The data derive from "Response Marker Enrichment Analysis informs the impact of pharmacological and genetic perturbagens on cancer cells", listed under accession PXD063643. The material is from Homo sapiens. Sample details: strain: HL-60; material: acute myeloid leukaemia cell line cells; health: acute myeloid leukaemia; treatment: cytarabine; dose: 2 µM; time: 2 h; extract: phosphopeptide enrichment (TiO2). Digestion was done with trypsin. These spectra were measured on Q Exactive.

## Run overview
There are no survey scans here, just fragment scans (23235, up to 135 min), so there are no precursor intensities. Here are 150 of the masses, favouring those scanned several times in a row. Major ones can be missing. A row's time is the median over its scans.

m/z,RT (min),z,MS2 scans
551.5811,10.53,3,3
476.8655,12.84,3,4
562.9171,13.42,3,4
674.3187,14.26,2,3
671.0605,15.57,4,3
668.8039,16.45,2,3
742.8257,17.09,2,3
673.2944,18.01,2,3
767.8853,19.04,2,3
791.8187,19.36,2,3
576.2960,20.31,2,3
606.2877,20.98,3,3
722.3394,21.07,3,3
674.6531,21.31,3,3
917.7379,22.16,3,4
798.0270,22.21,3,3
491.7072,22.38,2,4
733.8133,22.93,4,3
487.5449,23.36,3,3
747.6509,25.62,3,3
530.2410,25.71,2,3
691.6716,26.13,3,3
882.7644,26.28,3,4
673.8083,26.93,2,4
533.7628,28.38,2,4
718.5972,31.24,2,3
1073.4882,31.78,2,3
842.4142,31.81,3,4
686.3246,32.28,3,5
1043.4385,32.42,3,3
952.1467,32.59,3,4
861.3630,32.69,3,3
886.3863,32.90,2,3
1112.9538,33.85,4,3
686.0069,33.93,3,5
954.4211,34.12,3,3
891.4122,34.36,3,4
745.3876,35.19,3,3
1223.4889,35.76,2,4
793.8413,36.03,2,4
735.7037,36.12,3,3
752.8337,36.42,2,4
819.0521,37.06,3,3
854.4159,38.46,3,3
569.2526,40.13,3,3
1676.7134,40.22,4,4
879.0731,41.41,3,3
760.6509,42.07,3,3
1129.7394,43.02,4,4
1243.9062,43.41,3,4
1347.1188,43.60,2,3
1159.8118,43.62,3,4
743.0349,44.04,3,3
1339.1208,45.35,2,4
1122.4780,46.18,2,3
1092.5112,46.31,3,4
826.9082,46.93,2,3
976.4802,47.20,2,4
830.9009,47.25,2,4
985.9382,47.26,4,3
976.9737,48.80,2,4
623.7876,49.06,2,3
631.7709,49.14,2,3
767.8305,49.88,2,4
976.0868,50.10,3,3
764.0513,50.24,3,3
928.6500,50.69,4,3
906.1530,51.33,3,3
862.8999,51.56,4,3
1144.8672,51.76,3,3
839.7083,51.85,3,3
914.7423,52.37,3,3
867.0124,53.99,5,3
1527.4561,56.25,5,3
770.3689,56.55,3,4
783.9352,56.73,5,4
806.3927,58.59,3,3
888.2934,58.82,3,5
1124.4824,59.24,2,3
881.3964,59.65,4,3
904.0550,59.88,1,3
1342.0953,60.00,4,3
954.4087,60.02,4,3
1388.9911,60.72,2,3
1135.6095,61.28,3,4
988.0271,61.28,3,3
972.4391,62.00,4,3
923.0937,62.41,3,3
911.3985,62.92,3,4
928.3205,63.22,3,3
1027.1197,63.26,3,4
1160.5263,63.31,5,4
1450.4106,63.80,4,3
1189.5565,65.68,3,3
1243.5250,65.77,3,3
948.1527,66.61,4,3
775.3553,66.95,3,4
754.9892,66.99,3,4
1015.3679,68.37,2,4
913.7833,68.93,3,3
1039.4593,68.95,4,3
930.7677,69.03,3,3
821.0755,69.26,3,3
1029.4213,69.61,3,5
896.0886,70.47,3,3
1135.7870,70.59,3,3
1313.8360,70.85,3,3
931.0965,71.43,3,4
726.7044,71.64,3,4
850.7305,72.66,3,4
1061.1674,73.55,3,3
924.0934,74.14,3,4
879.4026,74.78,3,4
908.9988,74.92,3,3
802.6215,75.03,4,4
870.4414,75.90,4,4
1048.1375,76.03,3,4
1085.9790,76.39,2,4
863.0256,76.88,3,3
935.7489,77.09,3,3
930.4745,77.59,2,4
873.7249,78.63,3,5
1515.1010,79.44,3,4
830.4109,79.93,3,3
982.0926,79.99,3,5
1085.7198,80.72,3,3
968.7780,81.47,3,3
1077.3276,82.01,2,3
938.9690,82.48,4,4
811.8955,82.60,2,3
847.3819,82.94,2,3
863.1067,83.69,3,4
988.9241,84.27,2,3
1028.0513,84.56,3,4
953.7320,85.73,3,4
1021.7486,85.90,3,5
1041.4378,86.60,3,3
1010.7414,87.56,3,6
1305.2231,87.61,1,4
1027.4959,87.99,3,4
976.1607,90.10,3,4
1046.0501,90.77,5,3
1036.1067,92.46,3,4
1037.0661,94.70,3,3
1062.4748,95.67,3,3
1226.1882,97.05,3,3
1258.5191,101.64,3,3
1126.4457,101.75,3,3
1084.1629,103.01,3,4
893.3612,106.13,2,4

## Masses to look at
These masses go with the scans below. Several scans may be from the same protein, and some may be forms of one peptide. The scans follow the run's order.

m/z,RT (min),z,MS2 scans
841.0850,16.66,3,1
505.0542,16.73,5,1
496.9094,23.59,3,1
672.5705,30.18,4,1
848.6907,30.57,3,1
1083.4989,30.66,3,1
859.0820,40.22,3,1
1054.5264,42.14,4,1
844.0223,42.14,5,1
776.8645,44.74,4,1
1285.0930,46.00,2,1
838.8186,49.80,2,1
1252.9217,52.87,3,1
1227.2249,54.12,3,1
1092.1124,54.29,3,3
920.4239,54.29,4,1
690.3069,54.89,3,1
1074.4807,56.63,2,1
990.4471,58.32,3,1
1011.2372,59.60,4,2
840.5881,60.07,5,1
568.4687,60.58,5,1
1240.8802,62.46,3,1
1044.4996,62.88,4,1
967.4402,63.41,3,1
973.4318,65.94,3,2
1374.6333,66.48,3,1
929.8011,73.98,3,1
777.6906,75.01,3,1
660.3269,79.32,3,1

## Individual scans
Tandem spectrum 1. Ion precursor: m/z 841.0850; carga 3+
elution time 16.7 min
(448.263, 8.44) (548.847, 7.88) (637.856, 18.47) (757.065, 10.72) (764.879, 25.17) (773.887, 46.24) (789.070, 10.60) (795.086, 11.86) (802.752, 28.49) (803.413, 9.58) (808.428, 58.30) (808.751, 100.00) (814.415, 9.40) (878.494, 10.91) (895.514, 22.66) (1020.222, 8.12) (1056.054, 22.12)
Putative IDs: {"SRS(ph)PITTNHRPSPDPEQRPLR": "40%", "SRSPITTNHRPS(ph)PDPEQRPLR": "5%", "S(ph)RSPITTNHRPSPDPEQRPLR": "5%"}
Localization is not certain.
Source protein: Transcription factor ETV6 (ETV6, P41212), if the peptide is right
Peak assignments, taking the likeliest candidate: 895.51 (y7), 448.26 (y7²⁺), 1056.05 (y18²⁺), 878.49 (y7-NH3), 764.88 (b14-H3PO4²⁺), 808.43 (precursor-H3PO4³⁺)

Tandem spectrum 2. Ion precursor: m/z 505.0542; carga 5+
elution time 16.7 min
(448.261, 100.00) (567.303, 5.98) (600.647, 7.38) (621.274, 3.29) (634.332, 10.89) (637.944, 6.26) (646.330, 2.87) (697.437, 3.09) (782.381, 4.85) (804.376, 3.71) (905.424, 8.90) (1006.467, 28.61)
Putative IDs: {"SRS(ph)PITTNHRPSPDPEQRPLR": "35%", "SRSPITTNHRPS(ph)PDPEQRPLR": "10%", "S(ph)RSPITTNHRPSPDPEQRPLR": "10%"}
Localization is not certain.
Source protein: Transcription factor ETV6 (ETV6, P41212), if the peptide is right
Peak assignments, taking the likeliest candidate: 448.26 (y7²⁺), 646.33 (y11²⁺), 600.65 (y15³⁺), 634.33 (y16³⁺ +T), 621.27 (b5)

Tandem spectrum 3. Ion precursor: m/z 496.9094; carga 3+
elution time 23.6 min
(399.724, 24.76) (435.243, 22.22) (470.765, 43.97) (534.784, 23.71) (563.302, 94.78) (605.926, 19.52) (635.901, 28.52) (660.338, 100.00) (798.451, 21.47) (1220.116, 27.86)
Putative IDs: {"VS(ph)PGQAAPAMARPR": "90%"}
Source protein: Tonsoku-like protein (TONSL, Q96HA7)
Peak assignments: 798.45 (y7), 399.72 (y7²⁺), 435.24 (y8²⁺ +A), 470.77 (y9²⁺ +A), 534.78 (y10²⁺ +Q), 563.30 (y11²⁺ +G)

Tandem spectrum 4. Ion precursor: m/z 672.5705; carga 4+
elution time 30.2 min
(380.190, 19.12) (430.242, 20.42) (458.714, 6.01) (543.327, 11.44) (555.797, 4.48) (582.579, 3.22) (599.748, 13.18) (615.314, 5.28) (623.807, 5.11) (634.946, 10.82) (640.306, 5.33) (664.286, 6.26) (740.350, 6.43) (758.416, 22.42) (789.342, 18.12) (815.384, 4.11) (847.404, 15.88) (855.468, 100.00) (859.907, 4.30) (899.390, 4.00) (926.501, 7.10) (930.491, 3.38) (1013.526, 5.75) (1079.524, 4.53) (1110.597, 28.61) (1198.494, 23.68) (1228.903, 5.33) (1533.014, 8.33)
Putative IDs: {"S(ph)PSPPTQHTGQPPGQPSAPSQLSAPR": "40%", "SPS(ph)PPTQHTGQPPGQPSAPSQLSAPR": "35%", "SPSPPTQHT(ph)GQPPGQPSAPSQLSAPR": "5%", "SPSPPT(ph)QHTGQPPGQPSAPSQLSAPR": "5%"}
Localization is not certain.
Source protein: Rho GTPase-activating protein 17 (ARHGAP17, Q68EM7)
Peak assignments, taking the likeliest candidate: 430.24 (y4), 543.33 (y5 +L), 758.42 (y7 +SQ), 855.47 (y8 +P), 926.50 (y9 +A), 1013.53 (y10 +S), 1110.60 (y11 +P), 555.80 (y11²⁺), 1198.49 (b11), 599.75 (b11²⁺), 789.34 (b15²⁺), 740.35 (b15-H3PO4²⁺), 380.19 (int(GQPP))

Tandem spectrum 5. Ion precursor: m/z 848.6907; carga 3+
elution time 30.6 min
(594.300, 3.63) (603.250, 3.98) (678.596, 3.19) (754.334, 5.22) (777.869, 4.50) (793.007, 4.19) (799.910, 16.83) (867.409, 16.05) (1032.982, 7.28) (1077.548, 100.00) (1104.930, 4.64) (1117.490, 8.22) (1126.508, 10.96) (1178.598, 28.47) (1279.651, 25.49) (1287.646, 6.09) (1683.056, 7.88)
Putative IDs: {"GHSTGYES(ph)DNHTTPILC(cam)GAQYR": "55%", "GHS(ph)TGYESDNHTTPILC(cam)GAQYR": "20%", "GHST(ph)GYESDNHTTPILC(cam)GAQYR": "10%"}
Localization is not certain.
Source protein: Isoform 2 of Wilms tumor protein (WT1, P19544-2)
Peak assignments, taking the likeliest candidate: 594.30 (y5), 754.33 (y6 +C(cam)), 867.41 (y7 +L), 1077.55 (y9 +PI), 1178.60 (y10 +T), 1279.65 (y11 +T), 603.25 (b6), 1126.51 (y20-H3PO4²⁺)

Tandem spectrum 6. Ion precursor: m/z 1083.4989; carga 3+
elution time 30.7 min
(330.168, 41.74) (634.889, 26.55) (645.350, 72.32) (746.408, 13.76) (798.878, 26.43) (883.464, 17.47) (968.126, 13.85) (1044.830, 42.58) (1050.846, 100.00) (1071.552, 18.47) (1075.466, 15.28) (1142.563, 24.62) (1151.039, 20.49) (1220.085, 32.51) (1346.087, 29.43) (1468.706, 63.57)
Putative IDs: {"TIDLGAAAHYTGDKAS(ph)PDQNASTHTPQSSVK": "70%", "TIDLGAAAHYT(ph)GDKASPDQNASTHTPQSSVK": "20%"}
Localization is not certain.
Source protein: Clathrin interactor 1 (CLINT1, Q14677)
Peak assignments, taking the likeliest candidate: 645.35 (y6), 746.41 (y7 +T), 883.46 (y8 +H), 1071.55 (y10 +ST), 1142.56 (y11 +A), 798.88 (y15²⁺), 330.17 (b3 +TID), 1151.04 (y22-H3PO4²⁺), 1468.71 (b15-NH3), 1050.85 (precursor-H3PO4³⁺)

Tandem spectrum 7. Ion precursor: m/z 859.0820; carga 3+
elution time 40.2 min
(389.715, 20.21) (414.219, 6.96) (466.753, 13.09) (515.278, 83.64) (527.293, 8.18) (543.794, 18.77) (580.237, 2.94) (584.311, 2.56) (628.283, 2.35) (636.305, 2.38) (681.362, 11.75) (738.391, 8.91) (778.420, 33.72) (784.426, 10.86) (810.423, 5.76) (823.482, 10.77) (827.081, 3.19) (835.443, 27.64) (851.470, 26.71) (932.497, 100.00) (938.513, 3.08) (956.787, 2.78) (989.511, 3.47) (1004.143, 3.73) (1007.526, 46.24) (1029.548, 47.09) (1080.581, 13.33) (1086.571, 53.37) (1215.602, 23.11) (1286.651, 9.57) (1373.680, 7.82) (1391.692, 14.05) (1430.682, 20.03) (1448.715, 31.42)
Putative IDs: {"AADRLPNLSS(ph)PSAEGPPGPPSGPAPR": "90%", "AADRLPNLS(ph)SPSAEGPPGPPSGPAPR": "5%"}
Localization is not certain.
Source protein: Target of Myb1 membrane trafficking protein (TOM1, O60784)
Peak assignments, taking the likeliest candidate: 584.31 (y6), 681.36 (y7 +P), 778.42 (y8 +P), 389.72 (y8²⁺), 835.44 (y9 +G), 932.50 (y10 +P), 466.75 (y10²⁺), 1029.55 (y11 +P), 515.28 (y11²⁺), 1086.57 (y12 +G), 543.79 (y12²⁺), 1215.60 (y13 +E), 1286.65 (y14 +A), 1373.68 (y15 +S), 527.29 (b5), 738.39 (b7 +PN), 851.47 (b8 +L), 938.51 (b9 +S), 1007.53 (b10-H3PO4), 1391.69 (b14-H3PO4), 1448.72 (b15-H3PO4), 823.48 (a8)

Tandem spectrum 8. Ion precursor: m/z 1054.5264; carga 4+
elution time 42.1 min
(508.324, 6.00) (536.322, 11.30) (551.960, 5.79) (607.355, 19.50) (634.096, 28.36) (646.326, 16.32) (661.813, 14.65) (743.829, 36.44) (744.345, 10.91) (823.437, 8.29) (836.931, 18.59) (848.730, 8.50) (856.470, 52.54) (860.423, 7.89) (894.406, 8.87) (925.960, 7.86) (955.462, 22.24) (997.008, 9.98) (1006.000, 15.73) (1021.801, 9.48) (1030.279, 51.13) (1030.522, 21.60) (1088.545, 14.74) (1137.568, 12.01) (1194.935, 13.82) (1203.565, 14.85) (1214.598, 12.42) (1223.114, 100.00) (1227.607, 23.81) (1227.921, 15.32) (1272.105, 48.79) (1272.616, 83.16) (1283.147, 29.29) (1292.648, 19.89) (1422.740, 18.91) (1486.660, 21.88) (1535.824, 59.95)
Putative IDs: {"SVLVHAGSQGQSSALLHPSPTNQQASPVIHYS(ph)PTNQQLR": "55%"}
Source protein: Nuclear factor of activated T-cells, cytoplasmic 2 (NFATC2, Q13469), if the peptide is right
Peak assignments: 856.47 (y7), 860.42 (y14²⁺), 1272.11 (y22²⁺), 1203.57 (y33³⁺), 536.32 (b5), 607.36 (b6 +A), 1422.74 (b15), 1535.82 (b16 +L), 836.93 (b17²⁺ +H), 1088.55 (y9-H3PO4), 1223.11 (y22-H3PO4²⁺), 1292.65 (b14-NH3), 646.33 (b14-H2O²⁺), 1283.15 (b26-H2O²⁺), 508.32 (a5), 1272.62 (y22²⁺ 13C)

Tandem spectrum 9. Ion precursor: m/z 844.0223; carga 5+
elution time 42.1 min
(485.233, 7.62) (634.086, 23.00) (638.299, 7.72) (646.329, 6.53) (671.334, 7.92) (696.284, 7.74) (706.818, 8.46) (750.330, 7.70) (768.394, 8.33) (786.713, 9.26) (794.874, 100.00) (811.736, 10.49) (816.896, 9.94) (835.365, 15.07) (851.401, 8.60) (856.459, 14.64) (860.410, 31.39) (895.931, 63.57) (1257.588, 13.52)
Putative IDs: {"SVLVHAGSQGQSSALLHPSPTNQQASPVIHYS(ph)PTNQQLR picked at isotope +1": "30%", "SVLVHAGSQGQSSALLHPSPTNQQASPVIHY(ph)SPTNQQLR picked at isotope +1": "20%"}
Localization is not certain.
Source protein: Nuclear factor of activated T-cells, cytoplasmic 2 (NFATC2, Q13469), if the peptide is right
Peak assignments, taking the likeliest candidate: 856.46 (y7), 816.90 (y13²⁺), 860.41 (y14²⁺ +S), 895.93 (y15²⁺ +A), 851.40 (y14-H2O²⁺), 646.33 (b14-H2O²⁺)

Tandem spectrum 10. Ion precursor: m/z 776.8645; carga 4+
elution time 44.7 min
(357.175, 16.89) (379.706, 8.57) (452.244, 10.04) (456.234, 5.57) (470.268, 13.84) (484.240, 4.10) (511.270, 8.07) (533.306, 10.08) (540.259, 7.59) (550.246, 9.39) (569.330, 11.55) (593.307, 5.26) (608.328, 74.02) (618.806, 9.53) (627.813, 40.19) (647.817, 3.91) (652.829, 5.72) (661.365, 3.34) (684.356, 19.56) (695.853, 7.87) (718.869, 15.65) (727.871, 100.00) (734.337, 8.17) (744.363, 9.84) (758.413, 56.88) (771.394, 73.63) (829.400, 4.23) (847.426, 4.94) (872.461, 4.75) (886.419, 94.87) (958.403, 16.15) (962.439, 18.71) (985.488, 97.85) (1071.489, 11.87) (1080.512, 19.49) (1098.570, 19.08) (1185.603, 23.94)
Putative IDs: none found

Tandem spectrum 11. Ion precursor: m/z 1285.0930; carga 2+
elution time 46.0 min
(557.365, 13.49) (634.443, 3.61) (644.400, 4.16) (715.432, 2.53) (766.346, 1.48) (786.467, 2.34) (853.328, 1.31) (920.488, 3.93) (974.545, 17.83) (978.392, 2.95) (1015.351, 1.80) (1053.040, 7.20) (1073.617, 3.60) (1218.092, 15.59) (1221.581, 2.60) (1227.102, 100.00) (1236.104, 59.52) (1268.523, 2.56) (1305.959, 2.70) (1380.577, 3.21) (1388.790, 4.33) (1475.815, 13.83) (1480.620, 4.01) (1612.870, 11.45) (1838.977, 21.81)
Putative IDs: {"S(ph)SSSSSQPEHSAMLVSTAASPSLIK": "30%", "SSSSSS(ph)QPEHSAMLVSTAASPSLIK": "10%", "SS(ph)SSSSQPEHSAMLVSTAASPSLIK": "10%", "SSS(ph)SSSQPEHSAMLVSTAASPSLIK": "10%"}
Localization is not certain.
Source protein: Lamina-associated polypeptide 2, isoform alpha (TMPO, P42166), if the peptide is right
Peak assignments, taking the likeliest candidate: 557.37 (y5), 644.40 (y6 +S), 715.43 (y7 +A), 786.47 (y8 +A), 974.55 (y10 +ST), 1073.62 (y11 +V), 1388.79 (y14 +AML), 1475.82 (y15 +S), 1612.87 (y16 +H), 1838.98 (y18 +PE), 1236.10 (precursor-H3PO4²⁺)

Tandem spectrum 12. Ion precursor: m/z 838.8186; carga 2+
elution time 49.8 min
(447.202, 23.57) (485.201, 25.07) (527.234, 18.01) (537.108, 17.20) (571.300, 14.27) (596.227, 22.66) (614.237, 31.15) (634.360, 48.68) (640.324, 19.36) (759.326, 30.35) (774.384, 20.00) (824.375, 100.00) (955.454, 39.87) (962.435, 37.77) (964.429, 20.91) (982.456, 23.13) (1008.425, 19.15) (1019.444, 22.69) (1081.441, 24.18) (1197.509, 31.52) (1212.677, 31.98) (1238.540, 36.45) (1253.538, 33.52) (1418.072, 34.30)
Putative IDs: {"SFFSGC(cam)S(ph)PIEEEAH": "70%", "SFFS(ph)GC(cam)SPIEEEAH": "10%"}
Localization is not certain.
Source protein: Chromosome-associated kinesin KIF4A (KIF4A, O95239) (or a close relative), if the peptide is right
Peak assignments, taking the likeliest candidate: 485.20 (y4), 614.24 (y5 +E), 824.38 (y7 +PI), 596.23 (y5-H2O), 447.20 (y8-H3PO4²⁺)

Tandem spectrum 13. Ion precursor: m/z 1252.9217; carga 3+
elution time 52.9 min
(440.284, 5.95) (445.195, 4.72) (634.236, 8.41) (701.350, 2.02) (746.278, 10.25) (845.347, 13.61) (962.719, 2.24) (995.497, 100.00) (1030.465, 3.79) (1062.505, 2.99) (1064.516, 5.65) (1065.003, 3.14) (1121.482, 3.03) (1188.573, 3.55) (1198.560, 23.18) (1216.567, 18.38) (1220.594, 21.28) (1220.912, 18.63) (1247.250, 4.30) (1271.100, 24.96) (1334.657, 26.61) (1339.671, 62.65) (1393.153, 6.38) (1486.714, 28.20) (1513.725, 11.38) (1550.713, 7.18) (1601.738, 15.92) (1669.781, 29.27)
Putative IDs: {"SDLEADDVKGSVPLSSS(ph)PPATHFPDETEITNPVPK": "80%", "SDLEADDVKGSVPLSS(ph)SPPATHFPDETEITNPVPK": "5%"}
Localization is not certain.
Source protein: DNA topoisomerase 2-alpha (TOP2A, P11388)
Peak assignments, taking the likeliest candidate: 440.28 (y4), 1339.67 (y12), 1486.71 (y13 +F), 995.50 (y18²⁺), 1271.10 (y23²⁺), 445.20 (b4), 746.28 (b7 +ADD), 845.35 (b8 +V), 1030.47 (b10 +KG), 1216.57 (b12 +SV), 1513.73 (b15 +PLS), 1198.56 (b12-H2O), 1669.78 (b17-H3PO4), 1188.57 (a12), 1247.25 (precursor-NH3³⁺)

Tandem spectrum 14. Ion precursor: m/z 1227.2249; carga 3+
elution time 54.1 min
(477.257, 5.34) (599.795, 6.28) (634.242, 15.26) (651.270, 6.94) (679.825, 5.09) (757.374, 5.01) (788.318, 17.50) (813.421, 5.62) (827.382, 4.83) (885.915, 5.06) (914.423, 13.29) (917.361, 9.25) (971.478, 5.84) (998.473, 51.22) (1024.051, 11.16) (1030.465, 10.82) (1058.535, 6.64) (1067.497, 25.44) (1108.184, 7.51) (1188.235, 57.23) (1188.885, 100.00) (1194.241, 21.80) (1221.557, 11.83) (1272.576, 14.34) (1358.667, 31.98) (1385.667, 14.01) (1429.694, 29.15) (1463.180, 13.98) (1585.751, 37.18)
Putative IDs: {"RSTAPSAAASASASAAASS(ph)PAGGGAEALELLEHC(cam)GVC(cam)R picked at isotope +1": "80%", "RSTAPSAAASASASAAAS(ph)SPAGGGAEALELLEHC(cam)GVC(cam)R picked at isotope +1": "5%"}
Localization is not certain.
Source protein: Transcription intermediary factor 1-beta (TRIM28, Q13263)
Peak assignments, taking the likeliest candidate: 651.27 (y5), 788.32 (y6 +H), 917.36 (y7 +E), 1030.47 (y8 +L), 1272.58 (y10 +EL), 1385.67 (y11 +L), 1585.75 (y13 +EA), 885.92 (y16²⁺ +GGA), 914.42 (y17²⁺ +G), 998.47 (y19²⁺ +PA), 813.42 (b9), 971.48 (b11 +SA), 1058.54 (b12 +S), 1358.67 (b16), 679.83 (b16²⁺), 1429.69 (b17 +A), 634.24 (y5-NH3), 599.80 (b14-H2O²⁺), 1194.24 (precursor-H3PO4³⁺)

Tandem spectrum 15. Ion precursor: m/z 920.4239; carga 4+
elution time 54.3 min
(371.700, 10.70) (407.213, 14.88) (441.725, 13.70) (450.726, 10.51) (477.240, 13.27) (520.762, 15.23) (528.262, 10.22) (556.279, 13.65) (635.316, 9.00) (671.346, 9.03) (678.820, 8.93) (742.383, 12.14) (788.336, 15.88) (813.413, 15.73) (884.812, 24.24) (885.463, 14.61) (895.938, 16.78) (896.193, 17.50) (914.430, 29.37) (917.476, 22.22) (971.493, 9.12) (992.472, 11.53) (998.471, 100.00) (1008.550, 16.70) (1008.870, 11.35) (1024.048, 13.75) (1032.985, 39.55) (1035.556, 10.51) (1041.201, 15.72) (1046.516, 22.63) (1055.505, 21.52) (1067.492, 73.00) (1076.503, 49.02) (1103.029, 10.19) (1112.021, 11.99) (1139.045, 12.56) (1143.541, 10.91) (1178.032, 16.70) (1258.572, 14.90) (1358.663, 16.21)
Putative IDs: {"RSTAPSAAASASASAAASS(ph)PAGGGAEALELLEHC(cam)GVC(cam)R": "80%"}
Source protein: Transcription intermediary factor 1-beta (TRIM28, Q13263), if the peptide is right
Peak assignments: 788.34 (y6), 1143.54 (y9 +LLE), 914.43 (y17²⁺), 998.47 (y19²⁺ +PA), 671.35 (b7), 742.38 (b8 +A), 371.70 (b8²⁺), 813.41 (b9 +A), 407.21 (b9²⁺), 450.73 (b10²⁺ +S), 971.49 (b11 +A), 1358.66 (b16), 1032.99 (y20-H3PO4²⁺), 1076.50 (y21-H3PO4²⁺), 1112.02 (y22-H3PO4²⁺), 441.73 (b10-H2O²⁺), 477.24 (b11-H2O²⁺), 520.76 (b12-H2O²⁺), 556.28 (b13-H2O²⁺), 635.32 (b15-H2O²⁺), 895.94 (precursor-H3PO4⁴⁺), 896.19 (precursor-H3PO4⁴⁺ 13C)

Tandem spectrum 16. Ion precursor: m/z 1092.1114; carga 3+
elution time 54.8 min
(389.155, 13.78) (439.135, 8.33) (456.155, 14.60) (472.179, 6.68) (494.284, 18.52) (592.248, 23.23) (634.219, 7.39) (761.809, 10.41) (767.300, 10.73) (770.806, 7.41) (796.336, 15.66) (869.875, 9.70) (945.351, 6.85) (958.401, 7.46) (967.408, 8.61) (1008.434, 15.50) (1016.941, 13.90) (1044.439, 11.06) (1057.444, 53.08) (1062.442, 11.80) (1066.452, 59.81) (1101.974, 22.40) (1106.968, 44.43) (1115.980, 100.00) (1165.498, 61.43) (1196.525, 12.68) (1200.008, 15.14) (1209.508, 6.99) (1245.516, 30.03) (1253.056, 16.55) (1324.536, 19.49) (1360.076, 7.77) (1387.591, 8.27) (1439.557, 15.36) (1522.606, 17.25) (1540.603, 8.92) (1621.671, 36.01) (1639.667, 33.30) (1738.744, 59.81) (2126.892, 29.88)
Putative IDs: none found

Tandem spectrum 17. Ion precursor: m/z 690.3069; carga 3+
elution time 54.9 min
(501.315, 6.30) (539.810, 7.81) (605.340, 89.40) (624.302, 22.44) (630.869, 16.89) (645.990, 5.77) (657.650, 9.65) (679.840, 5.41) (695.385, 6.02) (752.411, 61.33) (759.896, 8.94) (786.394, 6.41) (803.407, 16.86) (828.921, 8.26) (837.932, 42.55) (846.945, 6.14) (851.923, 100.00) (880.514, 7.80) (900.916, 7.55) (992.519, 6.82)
Putative IDs: {"T(ph)PSSEEIS(ph)PTKFPGLYR": "75%", "TPS(ph)SEEIS(ph)PTKFPGLYR": "15%", "TPSS(ph)EEIS(ph)PTKFPGLYR": "5%"}
Localization is not certain.
Source protein: RalA-binding protein 1 (RALBP1, Q15311)
Peak assignments, taking the likeliest candidate: 605.34 (y5), 752.41 (y6 +F), 880.51 (y7 +K), 539.81 (y9²⁺ +PT), 679.84 (y11²⁺ +IS(ph)), 630.87 (y11-H3PO4²⁺), 695.39 (y12-H3PO4²⁺), 759.90 (y13-H3PO4²⁺), 803.41 (y14-H3PO4²⁺), 846.95 (y15-H3PO4²⁺), 657.65 (precursor-H3PO4³⁺)

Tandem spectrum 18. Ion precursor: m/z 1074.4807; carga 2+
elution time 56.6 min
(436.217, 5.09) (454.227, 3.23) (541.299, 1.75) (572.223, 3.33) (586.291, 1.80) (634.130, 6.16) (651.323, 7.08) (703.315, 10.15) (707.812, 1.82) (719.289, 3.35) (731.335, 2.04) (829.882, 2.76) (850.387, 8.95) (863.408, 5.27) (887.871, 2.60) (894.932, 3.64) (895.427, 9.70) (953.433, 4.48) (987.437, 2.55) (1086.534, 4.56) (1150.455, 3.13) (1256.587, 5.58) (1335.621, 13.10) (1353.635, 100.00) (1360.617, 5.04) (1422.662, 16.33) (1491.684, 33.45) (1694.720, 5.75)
Putative IDs: {"GSVPLSSS(ph)PPATHFPDETEI": "80%", "GSVPLSS(ph)SPPATHFPDETEI": "10%"}
Localization is not certain.
Source protein: DNA topoisomerase 2-alpha (TOP2A, P11388)
Peak assignments, taking the likeliest candidate: 703.32 (y6), 850.39 (y7 +F), 987.44 (y8 +H), 1256.59 (y11 +PAT), 1353.64 (y12 +P), 1694.72 (y15 +SSS(ph)), 541.30 (b6), 1335.62 (y12-H2O), 1422.66 (y13-H3PO4), 895.43 (b18-H3PO4²⁺), 572.22 (int(PDETE)), 651.32 (int(PPATHF))

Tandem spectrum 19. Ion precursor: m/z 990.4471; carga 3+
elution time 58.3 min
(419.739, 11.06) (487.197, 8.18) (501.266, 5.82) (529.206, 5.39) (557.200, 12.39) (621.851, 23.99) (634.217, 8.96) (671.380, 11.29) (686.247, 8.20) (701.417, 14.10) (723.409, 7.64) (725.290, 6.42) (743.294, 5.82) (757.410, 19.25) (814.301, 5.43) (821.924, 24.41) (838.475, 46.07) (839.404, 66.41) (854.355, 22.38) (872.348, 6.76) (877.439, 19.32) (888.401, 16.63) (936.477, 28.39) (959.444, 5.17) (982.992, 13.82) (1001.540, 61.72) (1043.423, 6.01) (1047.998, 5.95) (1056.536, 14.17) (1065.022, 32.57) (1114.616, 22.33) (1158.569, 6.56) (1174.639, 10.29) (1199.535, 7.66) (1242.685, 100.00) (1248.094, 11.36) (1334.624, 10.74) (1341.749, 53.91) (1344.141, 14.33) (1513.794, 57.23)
Putative IDs: {"SVGDES(ph)WEQTQEGDVGALYHEQLALK": "65%", "S(ph)VGDESWEQTQEGDVGALYHEQLALK": "25%"}
Localization is not certain.
Source protein: Small subunit processome component 20 homolog (UTP20, O75691)
Peak assignments, taking the likeliest candidate: 701.42 (y6), 838.48 (y7 +H), 419.74 (y7²⁺), 1001.54 (y8 +Y), 501.27 (y8²⁺), 1114.62 (y9 +L), 1242.69 (y11 +GA), 621.85 (y11²⁺), 1341.75 (y12 +V), 671.38 (y12²⁺), 1513.79 (y14 +GD), 757.41 (y14²⁺), 821.92 (y15²⁺ +E), 936.48 (y17²⁺ +TQ), 1065.02 (y19²⁺ +EQ), 877.44 (y16-NH3²⁺), 743.29 (b7-H3PO4), 872.35 (b8-H3PO4)

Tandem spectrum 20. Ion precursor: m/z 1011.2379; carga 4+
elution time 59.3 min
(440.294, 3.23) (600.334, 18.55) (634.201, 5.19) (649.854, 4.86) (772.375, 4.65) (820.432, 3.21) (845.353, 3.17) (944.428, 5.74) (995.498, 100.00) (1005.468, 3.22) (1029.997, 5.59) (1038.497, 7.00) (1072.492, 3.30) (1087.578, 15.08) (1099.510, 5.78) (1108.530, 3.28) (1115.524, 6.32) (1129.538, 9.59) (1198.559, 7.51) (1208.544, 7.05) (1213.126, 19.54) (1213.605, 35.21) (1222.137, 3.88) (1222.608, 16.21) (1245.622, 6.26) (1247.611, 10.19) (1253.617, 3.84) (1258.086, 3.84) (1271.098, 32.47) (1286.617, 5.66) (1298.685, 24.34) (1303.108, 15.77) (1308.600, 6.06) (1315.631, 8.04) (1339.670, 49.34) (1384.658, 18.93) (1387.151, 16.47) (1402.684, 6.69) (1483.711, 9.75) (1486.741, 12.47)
Putative IDs: {"SVVSDLEADDVKGSVPLSSS(ph)PPATHFPDETEITNPVPK": "45%", "SVVSDLEADDVKGSVPLS(ph)SSPPATHFPDETEITNPVPK": "5%"}
Localization is not certain.
Source protein: DNA topoisomerase 2-alpha (TOP2A, P11388), if the peptide is right
Peak assignments, taking the likeliest candidate: 440.29 (y4), 1339.67 (y12), 1486.74 (y13 +F), 995.50 (y18²⁺), 1271.10 (y23²⁺), 1315.63 (b13), 1402.68 (b14 +S), 1030.00 (y19-H3PO4²⁺), 1384.66 (b14-H2O), 1483.71 (b15-H2O), 1115.52 (b22-NH3²⁺)

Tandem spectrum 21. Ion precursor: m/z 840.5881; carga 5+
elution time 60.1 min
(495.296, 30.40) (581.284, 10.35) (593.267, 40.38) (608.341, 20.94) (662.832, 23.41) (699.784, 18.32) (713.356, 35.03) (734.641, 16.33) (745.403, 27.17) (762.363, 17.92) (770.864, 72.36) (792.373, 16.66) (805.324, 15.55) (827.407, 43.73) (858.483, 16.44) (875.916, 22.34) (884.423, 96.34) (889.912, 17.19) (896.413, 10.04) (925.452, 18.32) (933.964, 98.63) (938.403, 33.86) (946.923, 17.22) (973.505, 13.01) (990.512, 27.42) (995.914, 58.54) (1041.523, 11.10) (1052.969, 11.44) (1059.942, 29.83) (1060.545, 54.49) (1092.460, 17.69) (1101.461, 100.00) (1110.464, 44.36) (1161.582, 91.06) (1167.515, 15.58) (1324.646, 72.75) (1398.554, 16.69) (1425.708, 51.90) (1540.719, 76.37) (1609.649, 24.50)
Putative IDs: {"SKS(ph)PLPPEEEAKDEEEDQTLVNLDTYTSDLHFQVSK": "85%", "S(ph)KSPLPPEEEAKDEEEDQTLVNLDTYTSDLHFQVSK": "5%"}
Localization is not certain.
Source protein: Heterogeneous nuclear ribonucleoprotein U-like protein 2 (HNRNPUL2, Q1KMD3)
Peak assignments, taking the likeliest candidate: 608.34 (y5), 745.40 (y6 +H), 858.48 (y7 +L), 973.51 (y8 +D), 1060.55 (y9 +S), 1161.58 (y10 +T), 1324.65 (y11 +Y), 662.83 (y11²⁺), 1425.71 (y12 +T), 713.36 (y12²⁺), 1540.72 (y13 +D), 770.86 (y13²⁺), 827.41 (y14²⁺ +L), 884.42 (y15²⁺ +N), 933.96 (y16²⁺ +V), 990.51 (y17²⁺ +L), 593.27 (b5), 938.40 (b16²⁺), 995.91 (b17²⁺ +D), 1059.94 (b18²⁺ +Q), 1110.46 (b19²⁺ +T), 762.36 (y13-NH3²⁺), 875.92 (y15-NH3²⁺), 925.45 (y16-NH3²⁺), 495.30 (b5-H3PO4), 946.92 (b17-H3PO4²⁺), 1101.46 (b19-H2O²⁺)

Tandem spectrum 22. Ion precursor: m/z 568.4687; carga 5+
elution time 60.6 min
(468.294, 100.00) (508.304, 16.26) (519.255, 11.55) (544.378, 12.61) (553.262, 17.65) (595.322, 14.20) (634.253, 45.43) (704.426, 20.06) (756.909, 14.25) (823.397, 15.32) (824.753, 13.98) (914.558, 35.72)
Putative IDs: unknown

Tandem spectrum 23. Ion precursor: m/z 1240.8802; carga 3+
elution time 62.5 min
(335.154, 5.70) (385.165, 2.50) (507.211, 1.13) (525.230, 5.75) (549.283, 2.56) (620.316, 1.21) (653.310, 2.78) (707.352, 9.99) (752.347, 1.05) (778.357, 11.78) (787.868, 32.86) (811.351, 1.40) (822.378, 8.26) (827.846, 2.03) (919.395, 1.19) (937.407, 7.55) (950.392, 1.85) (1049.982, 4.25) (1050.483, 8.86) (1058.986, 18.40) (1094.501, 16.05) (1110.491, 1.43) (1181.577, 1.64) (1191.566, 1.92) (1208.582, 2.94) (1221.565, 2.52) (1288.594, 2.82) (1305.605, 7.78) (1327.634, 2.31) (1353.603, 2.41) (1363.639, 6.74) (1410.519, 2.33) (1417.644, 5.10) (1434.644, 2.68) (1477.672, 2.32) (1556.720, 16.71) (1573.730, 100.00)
Putative IDs: {"LAS(ph)PSGSTSSGLEVVAPEGT(ph)SAPGGGPGTLDDSATIC(cam)R picked at isotope +2": "15%", "LAS(ph)PSGSTSSGLEVVAPEGTS(ph)APGGGPGTLDDSATIC(cam)R picked at isotope +2": "10%", "LAS(ph)PSGSTSS(ph)GLEVVAPEGTSAPGGGPGTLDDSATIC(cam)R picked at isotope +2": "5%", "LAS(ph)PSGSTS(ph)SGLEVVAPEGTSAPGGGPGTLDDSATIC(cam)R picked at isotope +2": "5%"}
Localization is not certain.
Source protein: Transcription intermediary factor 1-beta (TRIM28, Q13263), if the peptide is right
Peak assignments, taking the likeliest candidate: 335.15 (y2 +C(cam)R), 549.28 (y4 +TI), 620.32 (y5 +A), 707.35 (y6 +S), 822.38 (y7 +D), 937.41 (y8 +D), 1050.48 (y9 +L), 1208.58 (y11 +GT), 1305.61 (y12 +P), 653.31 (y12²⁺), 1573.73 (y16), 1353.60 (b14), 919.40 (y8-H2O), 1288.59 (y12-NH3), 1556.72 (y16-NH3), 778.36 (y16-H2O²⁺), 1417.64 (y29-NH3²⁺), 1434.64 (b15-H2O)

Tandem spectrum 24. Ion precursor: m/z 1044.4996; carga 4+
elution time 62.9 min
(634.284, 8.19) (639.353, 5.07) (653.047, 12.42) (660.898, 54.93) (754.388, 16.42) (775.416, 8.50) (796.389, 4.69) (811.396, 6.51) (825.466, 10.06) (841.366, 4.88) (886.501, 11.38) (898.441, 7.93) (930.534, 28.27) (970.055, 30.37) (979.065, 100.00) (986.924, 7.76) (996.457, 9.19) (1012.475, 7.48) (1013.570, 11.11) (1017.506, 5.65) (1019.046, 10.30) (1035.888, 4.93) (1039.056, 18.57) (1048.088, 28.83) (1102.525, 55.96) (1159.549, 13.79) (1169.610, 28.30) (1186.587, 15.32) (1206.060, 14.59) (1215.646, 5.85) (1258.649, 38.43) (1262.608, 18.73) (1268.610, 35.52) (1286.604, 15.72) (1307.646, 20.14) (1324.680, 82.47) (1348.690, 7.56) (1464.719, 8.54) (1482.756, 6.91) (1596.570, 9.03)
Putative IDs: {"RGPLSQNGSFGPS(ph)PVSGGEC(cam)S(ph)PPLTVEPPVRPLSATLNR": "35%", "RGPLSQNGS(ph)FGPSPVSGGEC(cam)S(ph)PPLTVEPPVRPLSATLNR": "15%"}
Localization is not certain.
Source protein: Transport and Golgi organization protein 1 homolog (MIA3, Q5JRA6), if the peptide is right
Peak assignments, taking the likeliest candidate: 660.90 (y12²⁺), 825.47 (y15²⁺ +TVE), 930.53 (y17²⁺ +PL), 979.07 (y18²⁺ +P), 653.05 (y18³⁺), 1307.65 (y24²⁺), 639.35 (b6), 970.06 (y18-H2O²⁺), 1013.57 (y19-H3PO4²⁺), 1258.65 (y24-H3PO4²⁺)

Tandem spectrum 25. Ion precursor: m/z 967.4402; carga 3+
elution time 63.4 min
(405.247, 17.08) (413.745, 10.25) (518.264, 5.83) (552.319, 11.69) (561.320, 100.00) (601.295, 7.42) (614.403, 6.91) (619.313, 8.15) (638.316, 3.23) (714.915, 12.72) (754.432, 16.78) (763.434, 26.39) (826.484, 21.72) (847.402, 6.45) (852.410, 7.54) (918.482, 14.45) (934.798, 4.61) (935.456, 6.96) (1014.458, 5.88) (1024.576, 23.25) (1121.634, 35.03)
Putative IDs: none found

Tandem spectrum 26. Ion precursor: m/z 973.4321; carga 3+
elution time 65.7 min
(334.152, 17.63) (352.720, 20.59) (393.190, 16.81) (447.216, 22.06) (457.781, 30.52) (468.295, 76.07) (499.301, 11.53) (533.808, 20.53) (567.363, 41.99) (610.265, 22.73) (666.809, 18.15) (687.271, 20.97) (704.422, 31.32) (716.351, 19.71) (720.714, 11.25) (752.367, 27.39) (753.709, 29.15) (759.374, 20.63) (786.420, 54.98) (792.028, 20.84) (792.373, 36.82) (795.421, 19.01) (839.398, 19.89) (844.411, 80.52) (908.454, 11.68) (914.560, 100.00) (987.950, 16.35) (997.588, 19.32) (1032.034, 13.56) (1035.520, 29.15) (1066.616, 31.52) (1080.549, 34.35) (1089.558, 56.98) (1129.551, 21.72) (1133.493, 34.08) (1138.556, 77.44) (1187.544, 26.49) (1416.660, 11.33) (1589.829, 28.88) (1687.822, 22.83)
Putative IDs: {"ISYT(ph)PPES(ph)PVPSYASST(ph)PLHVPVPR": "55%", "IS(ph)YTPPES(ph)PVPSYASST(ph)PLHVPVPR": "30%"}
Localization is not certain.
Source protein: Transcription factor ETV6 (ETV6, P41212)
Peak assignments, taking the likeliest candidate: 468.30 (y4), 567.36 (y5 +V), 704.42 (y6 +H), 352.72 (y6²⁺), 914.56 (y8 +PL), 457.78 (y8²⁺), 752.37 (y13²⁺), 1687.82 (y15 +PS), 844.41 (y15²⁺), 1187.54 (y21²⁺), 997.59 (y9-H3PO4), 499.30 (y9-H3PO4²⁺), 1589.83 (y15-H3PO4), 795.42 (y15-H3PO4²⁺), 1138.56 (y21-H3PO4²⁺), 1133.49 (b10-H3PO4)

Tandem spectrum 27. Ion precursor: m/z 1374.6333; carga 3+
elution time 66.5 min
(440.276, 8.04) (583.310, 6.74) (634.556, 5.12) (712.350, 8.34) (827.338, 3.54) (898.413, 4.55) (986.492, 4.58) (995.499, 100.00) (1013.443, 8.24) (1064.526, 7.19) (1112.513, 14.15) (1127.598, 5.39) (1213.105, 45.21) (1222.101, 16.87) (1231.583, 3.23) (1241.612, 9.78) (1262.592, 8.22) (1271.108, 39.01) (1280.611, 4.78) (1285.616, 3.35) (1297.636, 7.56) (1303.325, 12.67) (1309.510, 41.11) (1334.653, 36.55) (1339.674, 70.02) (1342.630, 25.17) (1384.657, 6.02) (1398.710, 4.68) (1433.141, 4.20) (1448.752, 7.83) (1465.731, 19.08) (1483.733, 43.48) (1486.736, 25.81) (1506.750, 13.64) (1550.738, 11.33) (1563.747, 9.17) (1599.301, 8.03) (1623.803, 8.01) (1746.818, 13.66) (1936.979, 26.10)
Putative IDs: {"S(ph)VVSDLEADDVKGSVPLSSS(ph)PPATHFPDETEITNPVPK": "30%", "SVVS(ph)DLEADDVKGSVPLSSS(ph)PPATHFPDETEITNPVPK": "25%", "S(ph)VVSDLEADDVKGSVPLS(ph)SSPPATHFPDETEITNPVPK": "10%", "SVVS(ph)DLEADDVKGSVPLS(ph)SSPPATHFPDETEITNPVPK": "10%"}
Localization is not certain.
Source protein: DNA topoisomerase 2-alpha (TOP2A, P11388), if the peptide is right
Peak assignments, taking the likeliest candidate: 1127.60 (y10), 1339.67 (y12 +PD), 1486.74 (y13 +F), 1623.80 (y14 +H), 995.50 (y18²⁺), 1271.11 (y23²⁺), 1563.75 (y29²⁺), 986.49 (y18-H2O²⁺), 1222.10 (y23-H3PO4²⁺), 1262.59 (y23-NH3²⁺), 583.31 (b6-H3PO4), 712.35 (b7-H3PO4), 898.41 (b9-H3PO4), 1013.44 (b10-H3PO4), 1112.51 (b11-H3PO4), 1297.64 (b13-H3PO4), 1384.66 (b14-H3PO4), 1483.73 (b15-H3PO4)

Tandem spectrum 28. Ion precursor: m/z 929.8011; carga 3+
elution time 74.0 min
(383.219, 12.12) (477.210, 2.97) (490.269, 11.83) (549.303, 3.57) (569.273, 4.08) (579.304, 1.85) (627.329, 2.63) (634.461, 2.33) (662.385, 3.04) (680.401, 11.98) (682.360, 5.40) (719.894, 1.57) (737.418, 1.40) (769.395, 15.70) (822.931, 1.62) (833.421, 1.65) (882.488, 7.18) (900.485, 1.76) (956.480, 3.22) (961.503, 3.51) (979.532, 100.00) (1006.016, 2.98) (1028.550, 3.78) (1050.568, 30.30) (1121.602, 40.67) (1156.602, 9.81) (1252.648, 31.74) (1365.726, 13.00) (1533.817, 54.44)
Putative IDs: {"SLS(ph)PSLLGYQQPALMAAPLSLADAHR": "60%", "SLSPS(ph)LLGYQQPALMAAPLSLADAHR": "20%", "S(ph)LSPSLLGYQQPALMAAPLSLADAHR": "15%"}
Localization is not certain.
Source protein: Nuclear factor of activated T-cells, cytoplasmic 2 (NFATC2, Q13469)
Peak assignments, taking the likeliest candidate: 383.22 (y3 +AHR), 569.27 (y5 +AD), 682.36 (y6 +L), 769.40 (y7 +S), 882.49 (y8 +L), 979.53 (y9 +P), 490.27 (y9²⁺), 1050.57 (y10 +A), 1121.60 (y11 +A), 1252.65 (y12 +M), 1365.73 (y13 +L), 1533.82 (y15 +PA), 822.93 (y16-NH3²⁺), 680.40 (b7-H3PO4), 737.42 (b8-H3PO4), 900.49 (b9-H3PO4), 1028.55 (b10-H3PO4), 1156.60 (b11-H3PO4), 477.21 (int(GYQQ))

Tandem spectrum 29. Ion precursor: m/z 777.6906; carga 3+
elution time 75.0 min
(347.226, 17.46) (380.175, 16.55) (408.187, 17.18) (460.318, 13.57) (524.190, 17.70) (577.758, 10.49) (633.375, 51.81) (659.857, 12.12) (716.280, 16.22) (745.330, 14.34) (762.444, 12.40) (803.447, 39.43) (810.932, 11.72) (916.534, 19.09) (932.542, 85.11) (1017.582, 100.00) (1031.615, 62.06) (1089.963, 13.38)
Putative IDs: {"SASSNS(ph)AEAGGDTVTLDDILSLK": "20%", "S(ph)ASSNSAEAGGDTVTLDDILSLK": "20%", "SASS(ph)NSAEAGGDTVTLDDILSLK": "20%", "SAS(ph)SNSAEAGGDTVTLDDILSLK": "20%"}
Localization is not certain.
Source protein: Transcription factor 20 (TCF20, Q9UGU0)
Peak assignments, taking the likeliest candidate: 347.23 (y3 +SLK), 460.32 (y4 +L), 803.45 (y7 +DDI), 916.53 (y8 +L), 1017.58 (y9 +T), 716.28 (b8-H3PO4)

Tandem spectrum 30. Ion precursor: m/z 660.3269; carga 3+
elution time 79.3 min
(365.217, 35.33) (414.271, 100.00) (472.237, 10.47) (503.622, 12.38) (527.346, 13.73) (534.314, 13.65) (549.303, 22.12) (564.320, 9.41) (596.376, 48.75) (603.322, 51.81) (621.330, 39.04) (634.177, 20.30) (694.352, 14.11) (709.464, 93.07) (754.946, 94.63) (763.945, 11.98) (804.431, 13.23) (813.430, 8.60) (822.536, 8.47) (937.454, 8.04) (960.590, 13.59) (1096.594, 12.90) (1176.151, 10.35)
Putative IDs: {"QQPPLGPSSS(ph)LLS(ph)LPGLK": "35%", "QQPPLGPSS(ph)SLLS(ph)LPGLK": "35%", "QQPPLGPS(ph)SSLLS(ph)LPGLK": "15%"}
Localization is not certain.
Source protein: TBC1 domain family member 10B (TBC1D10B, Q4KMP7)
Peak assignments, taking the likeliest candidate: 414.27 (y4), 527.35 (y5 +L), 694.35 (y6 +S(ph)), 564.32 (b5), 621.33 (b6 +G), 596.38 (y6-H3PO4), 709.46 (y7-H3PO4), 822.54 (y8-H3PO4), 603.32 (b6-H2O), 365.22 (int(PPLG)), 549.30 (int(PPLGPS))

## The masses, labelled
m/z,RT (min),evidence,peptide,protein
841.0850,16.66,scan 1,SRS(ph)PITTNHRPSPDPEQRPLR (only a guess),"ETV6, if the peptide is right"
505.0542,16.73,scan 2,SRS(ph)PITTNHRPSPDPEQRPLR (only a guess),"ETV6, if the peptide is right"
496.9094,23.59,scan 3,VS(ph)PGQAAPAMARPR,TONSL
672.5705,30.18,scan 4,S(ph)PSPPTQHTGQPPGQPSAPSQLSAPR (site uncertain),ARHGAP17
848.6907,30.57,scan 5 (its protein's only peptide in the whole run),GHSTGYES(ph)DNHTTPILC(cam)GAQYR (site uncertain),WT1 (rests on one peptide)
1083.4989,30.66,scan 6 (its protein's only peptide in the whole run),TIDLGAAAHYTGDKAS(ph)PDQNASTHTPQSSVK (site uncertain),CLINT1 (rests on one peptide)
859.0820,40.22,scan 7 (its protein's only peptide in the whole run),AADRLPNLSS(ph)PSAEGPPGPPSGPAPR (site uncertain),TOM1 (rests on one peptide)
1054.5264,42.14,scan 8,SVLVHAGSQGQSSALLHPSPTNQQASPVIHYS(ph)PTNQQLR (uncertain),"NFATC2, if the peptide is right"
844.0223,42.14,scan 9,SVLVHAGSQGQSSALLHPSPTNQQASPVIHYS(ph)PTNQQLR picked at isotope +1 (only a guess),"NFATC2, if the peptide is right"
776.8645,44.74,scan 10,unknown,-
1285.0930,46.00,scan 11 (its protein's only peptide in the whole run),S(ph)SSSSSQPEHSAMLVSTAASPSLIK (only a guess),"TMPO, if the peptide is right (rests on one peptide)"
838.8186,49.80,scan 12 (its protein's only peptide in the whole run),SFFSGC(cam)S(ph)PIEEEAH (uncertain),"KIF4A (or a close relative), if the peptide is right (rests on one peptide)"
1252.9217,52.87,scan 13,SDLEADDVKGSVPLSSS(ph)PPATHFPDETEITNPVPK (site uncertain),TOP2A
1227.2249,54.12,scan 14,RSTAPSAAASASASAAASS(ph)PAGGGAEALELLEHC(cam)GVC(cam)R picked at isotope +1 (site uncertain),TRIM28
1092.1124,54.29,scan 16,unknown,-
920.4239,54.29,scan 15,RSTAPSAAASASASAAASS(ph)PAGGGAEALELLEHC(cam)GVC(cam)R (uncertain),"TRIM28, if the peptide is right"
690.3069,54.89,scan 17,T(ph)PSSEEIS(ph)PTKFPGLYR (site uncertain),RALBP1
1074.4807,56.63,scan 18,GSVPLSSS(ph)PPATHFPDETEI (site uncertain),TOP2A
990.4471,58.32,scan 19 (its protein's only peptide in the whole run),SVGDES(ph)WEQTQEGDVGALYHEQLALK (site uncertain),UTP20 (rests on one peptide)
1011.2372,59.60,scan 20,SVVSDLEADDVKGSVPLSSS(ph)PPATHFPDETEITNPVPK (only a guess),"TOP2A, if the peptide is right"
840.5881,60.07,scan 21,SKS(ph)PLPPEEEAKDEEEDQTLVNLDTYTSDLHFQVSK (site uncertain),HNRNPUL2
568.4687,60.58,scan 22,unknown,-
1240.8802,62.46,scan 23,LAS(ph)PSGSTSSGLEVVAPEGT(ph)SAPGGGPGTLDDSATIC(cam)R picked at isotope +2 (only a guess),"TRIM28, if the peptide is right"
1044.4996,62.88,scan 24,RGPLSQNGSFGPS(ph)PVSGGEC(cam)S(ph)PPLTVEPPVRPLSATLNR (only a guess),"MIA3, if the peptide is right"
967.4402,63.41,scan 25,unknown,-
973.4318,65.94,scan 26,ISYT(ph)PPES(ph)PVPSYASST(ph)PLHVPVPR (site uncertain),ETV6
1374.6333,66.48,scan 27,S(ph)VVSDLEADDVKGSVPLSSS(ph)PPATHFPDETEITNPVPK (only a guess),"TOP2A, if the peptide is right"
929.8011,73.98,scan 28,SLS(ph)PSLLGYQQPALMAAPLSLADAHR (site uncertain),NFATC2
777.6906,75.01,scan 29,SASSNS(ph)AEAGGDTVTLDDILSLK (site uncertain),TCF20
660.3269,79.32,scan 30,QQPPLGPSSS(ph)LLS(ph)LPGLK (site uncertain),TBC1D10B

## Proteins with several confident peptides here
- Scans 13 and 18: 2 peptides of DNA topoisomerase 2-alpha (TOP2A, P11388). These scans cover residues 1377-1411 of its 1531 residues. Scans 20 and 27 may belong here too.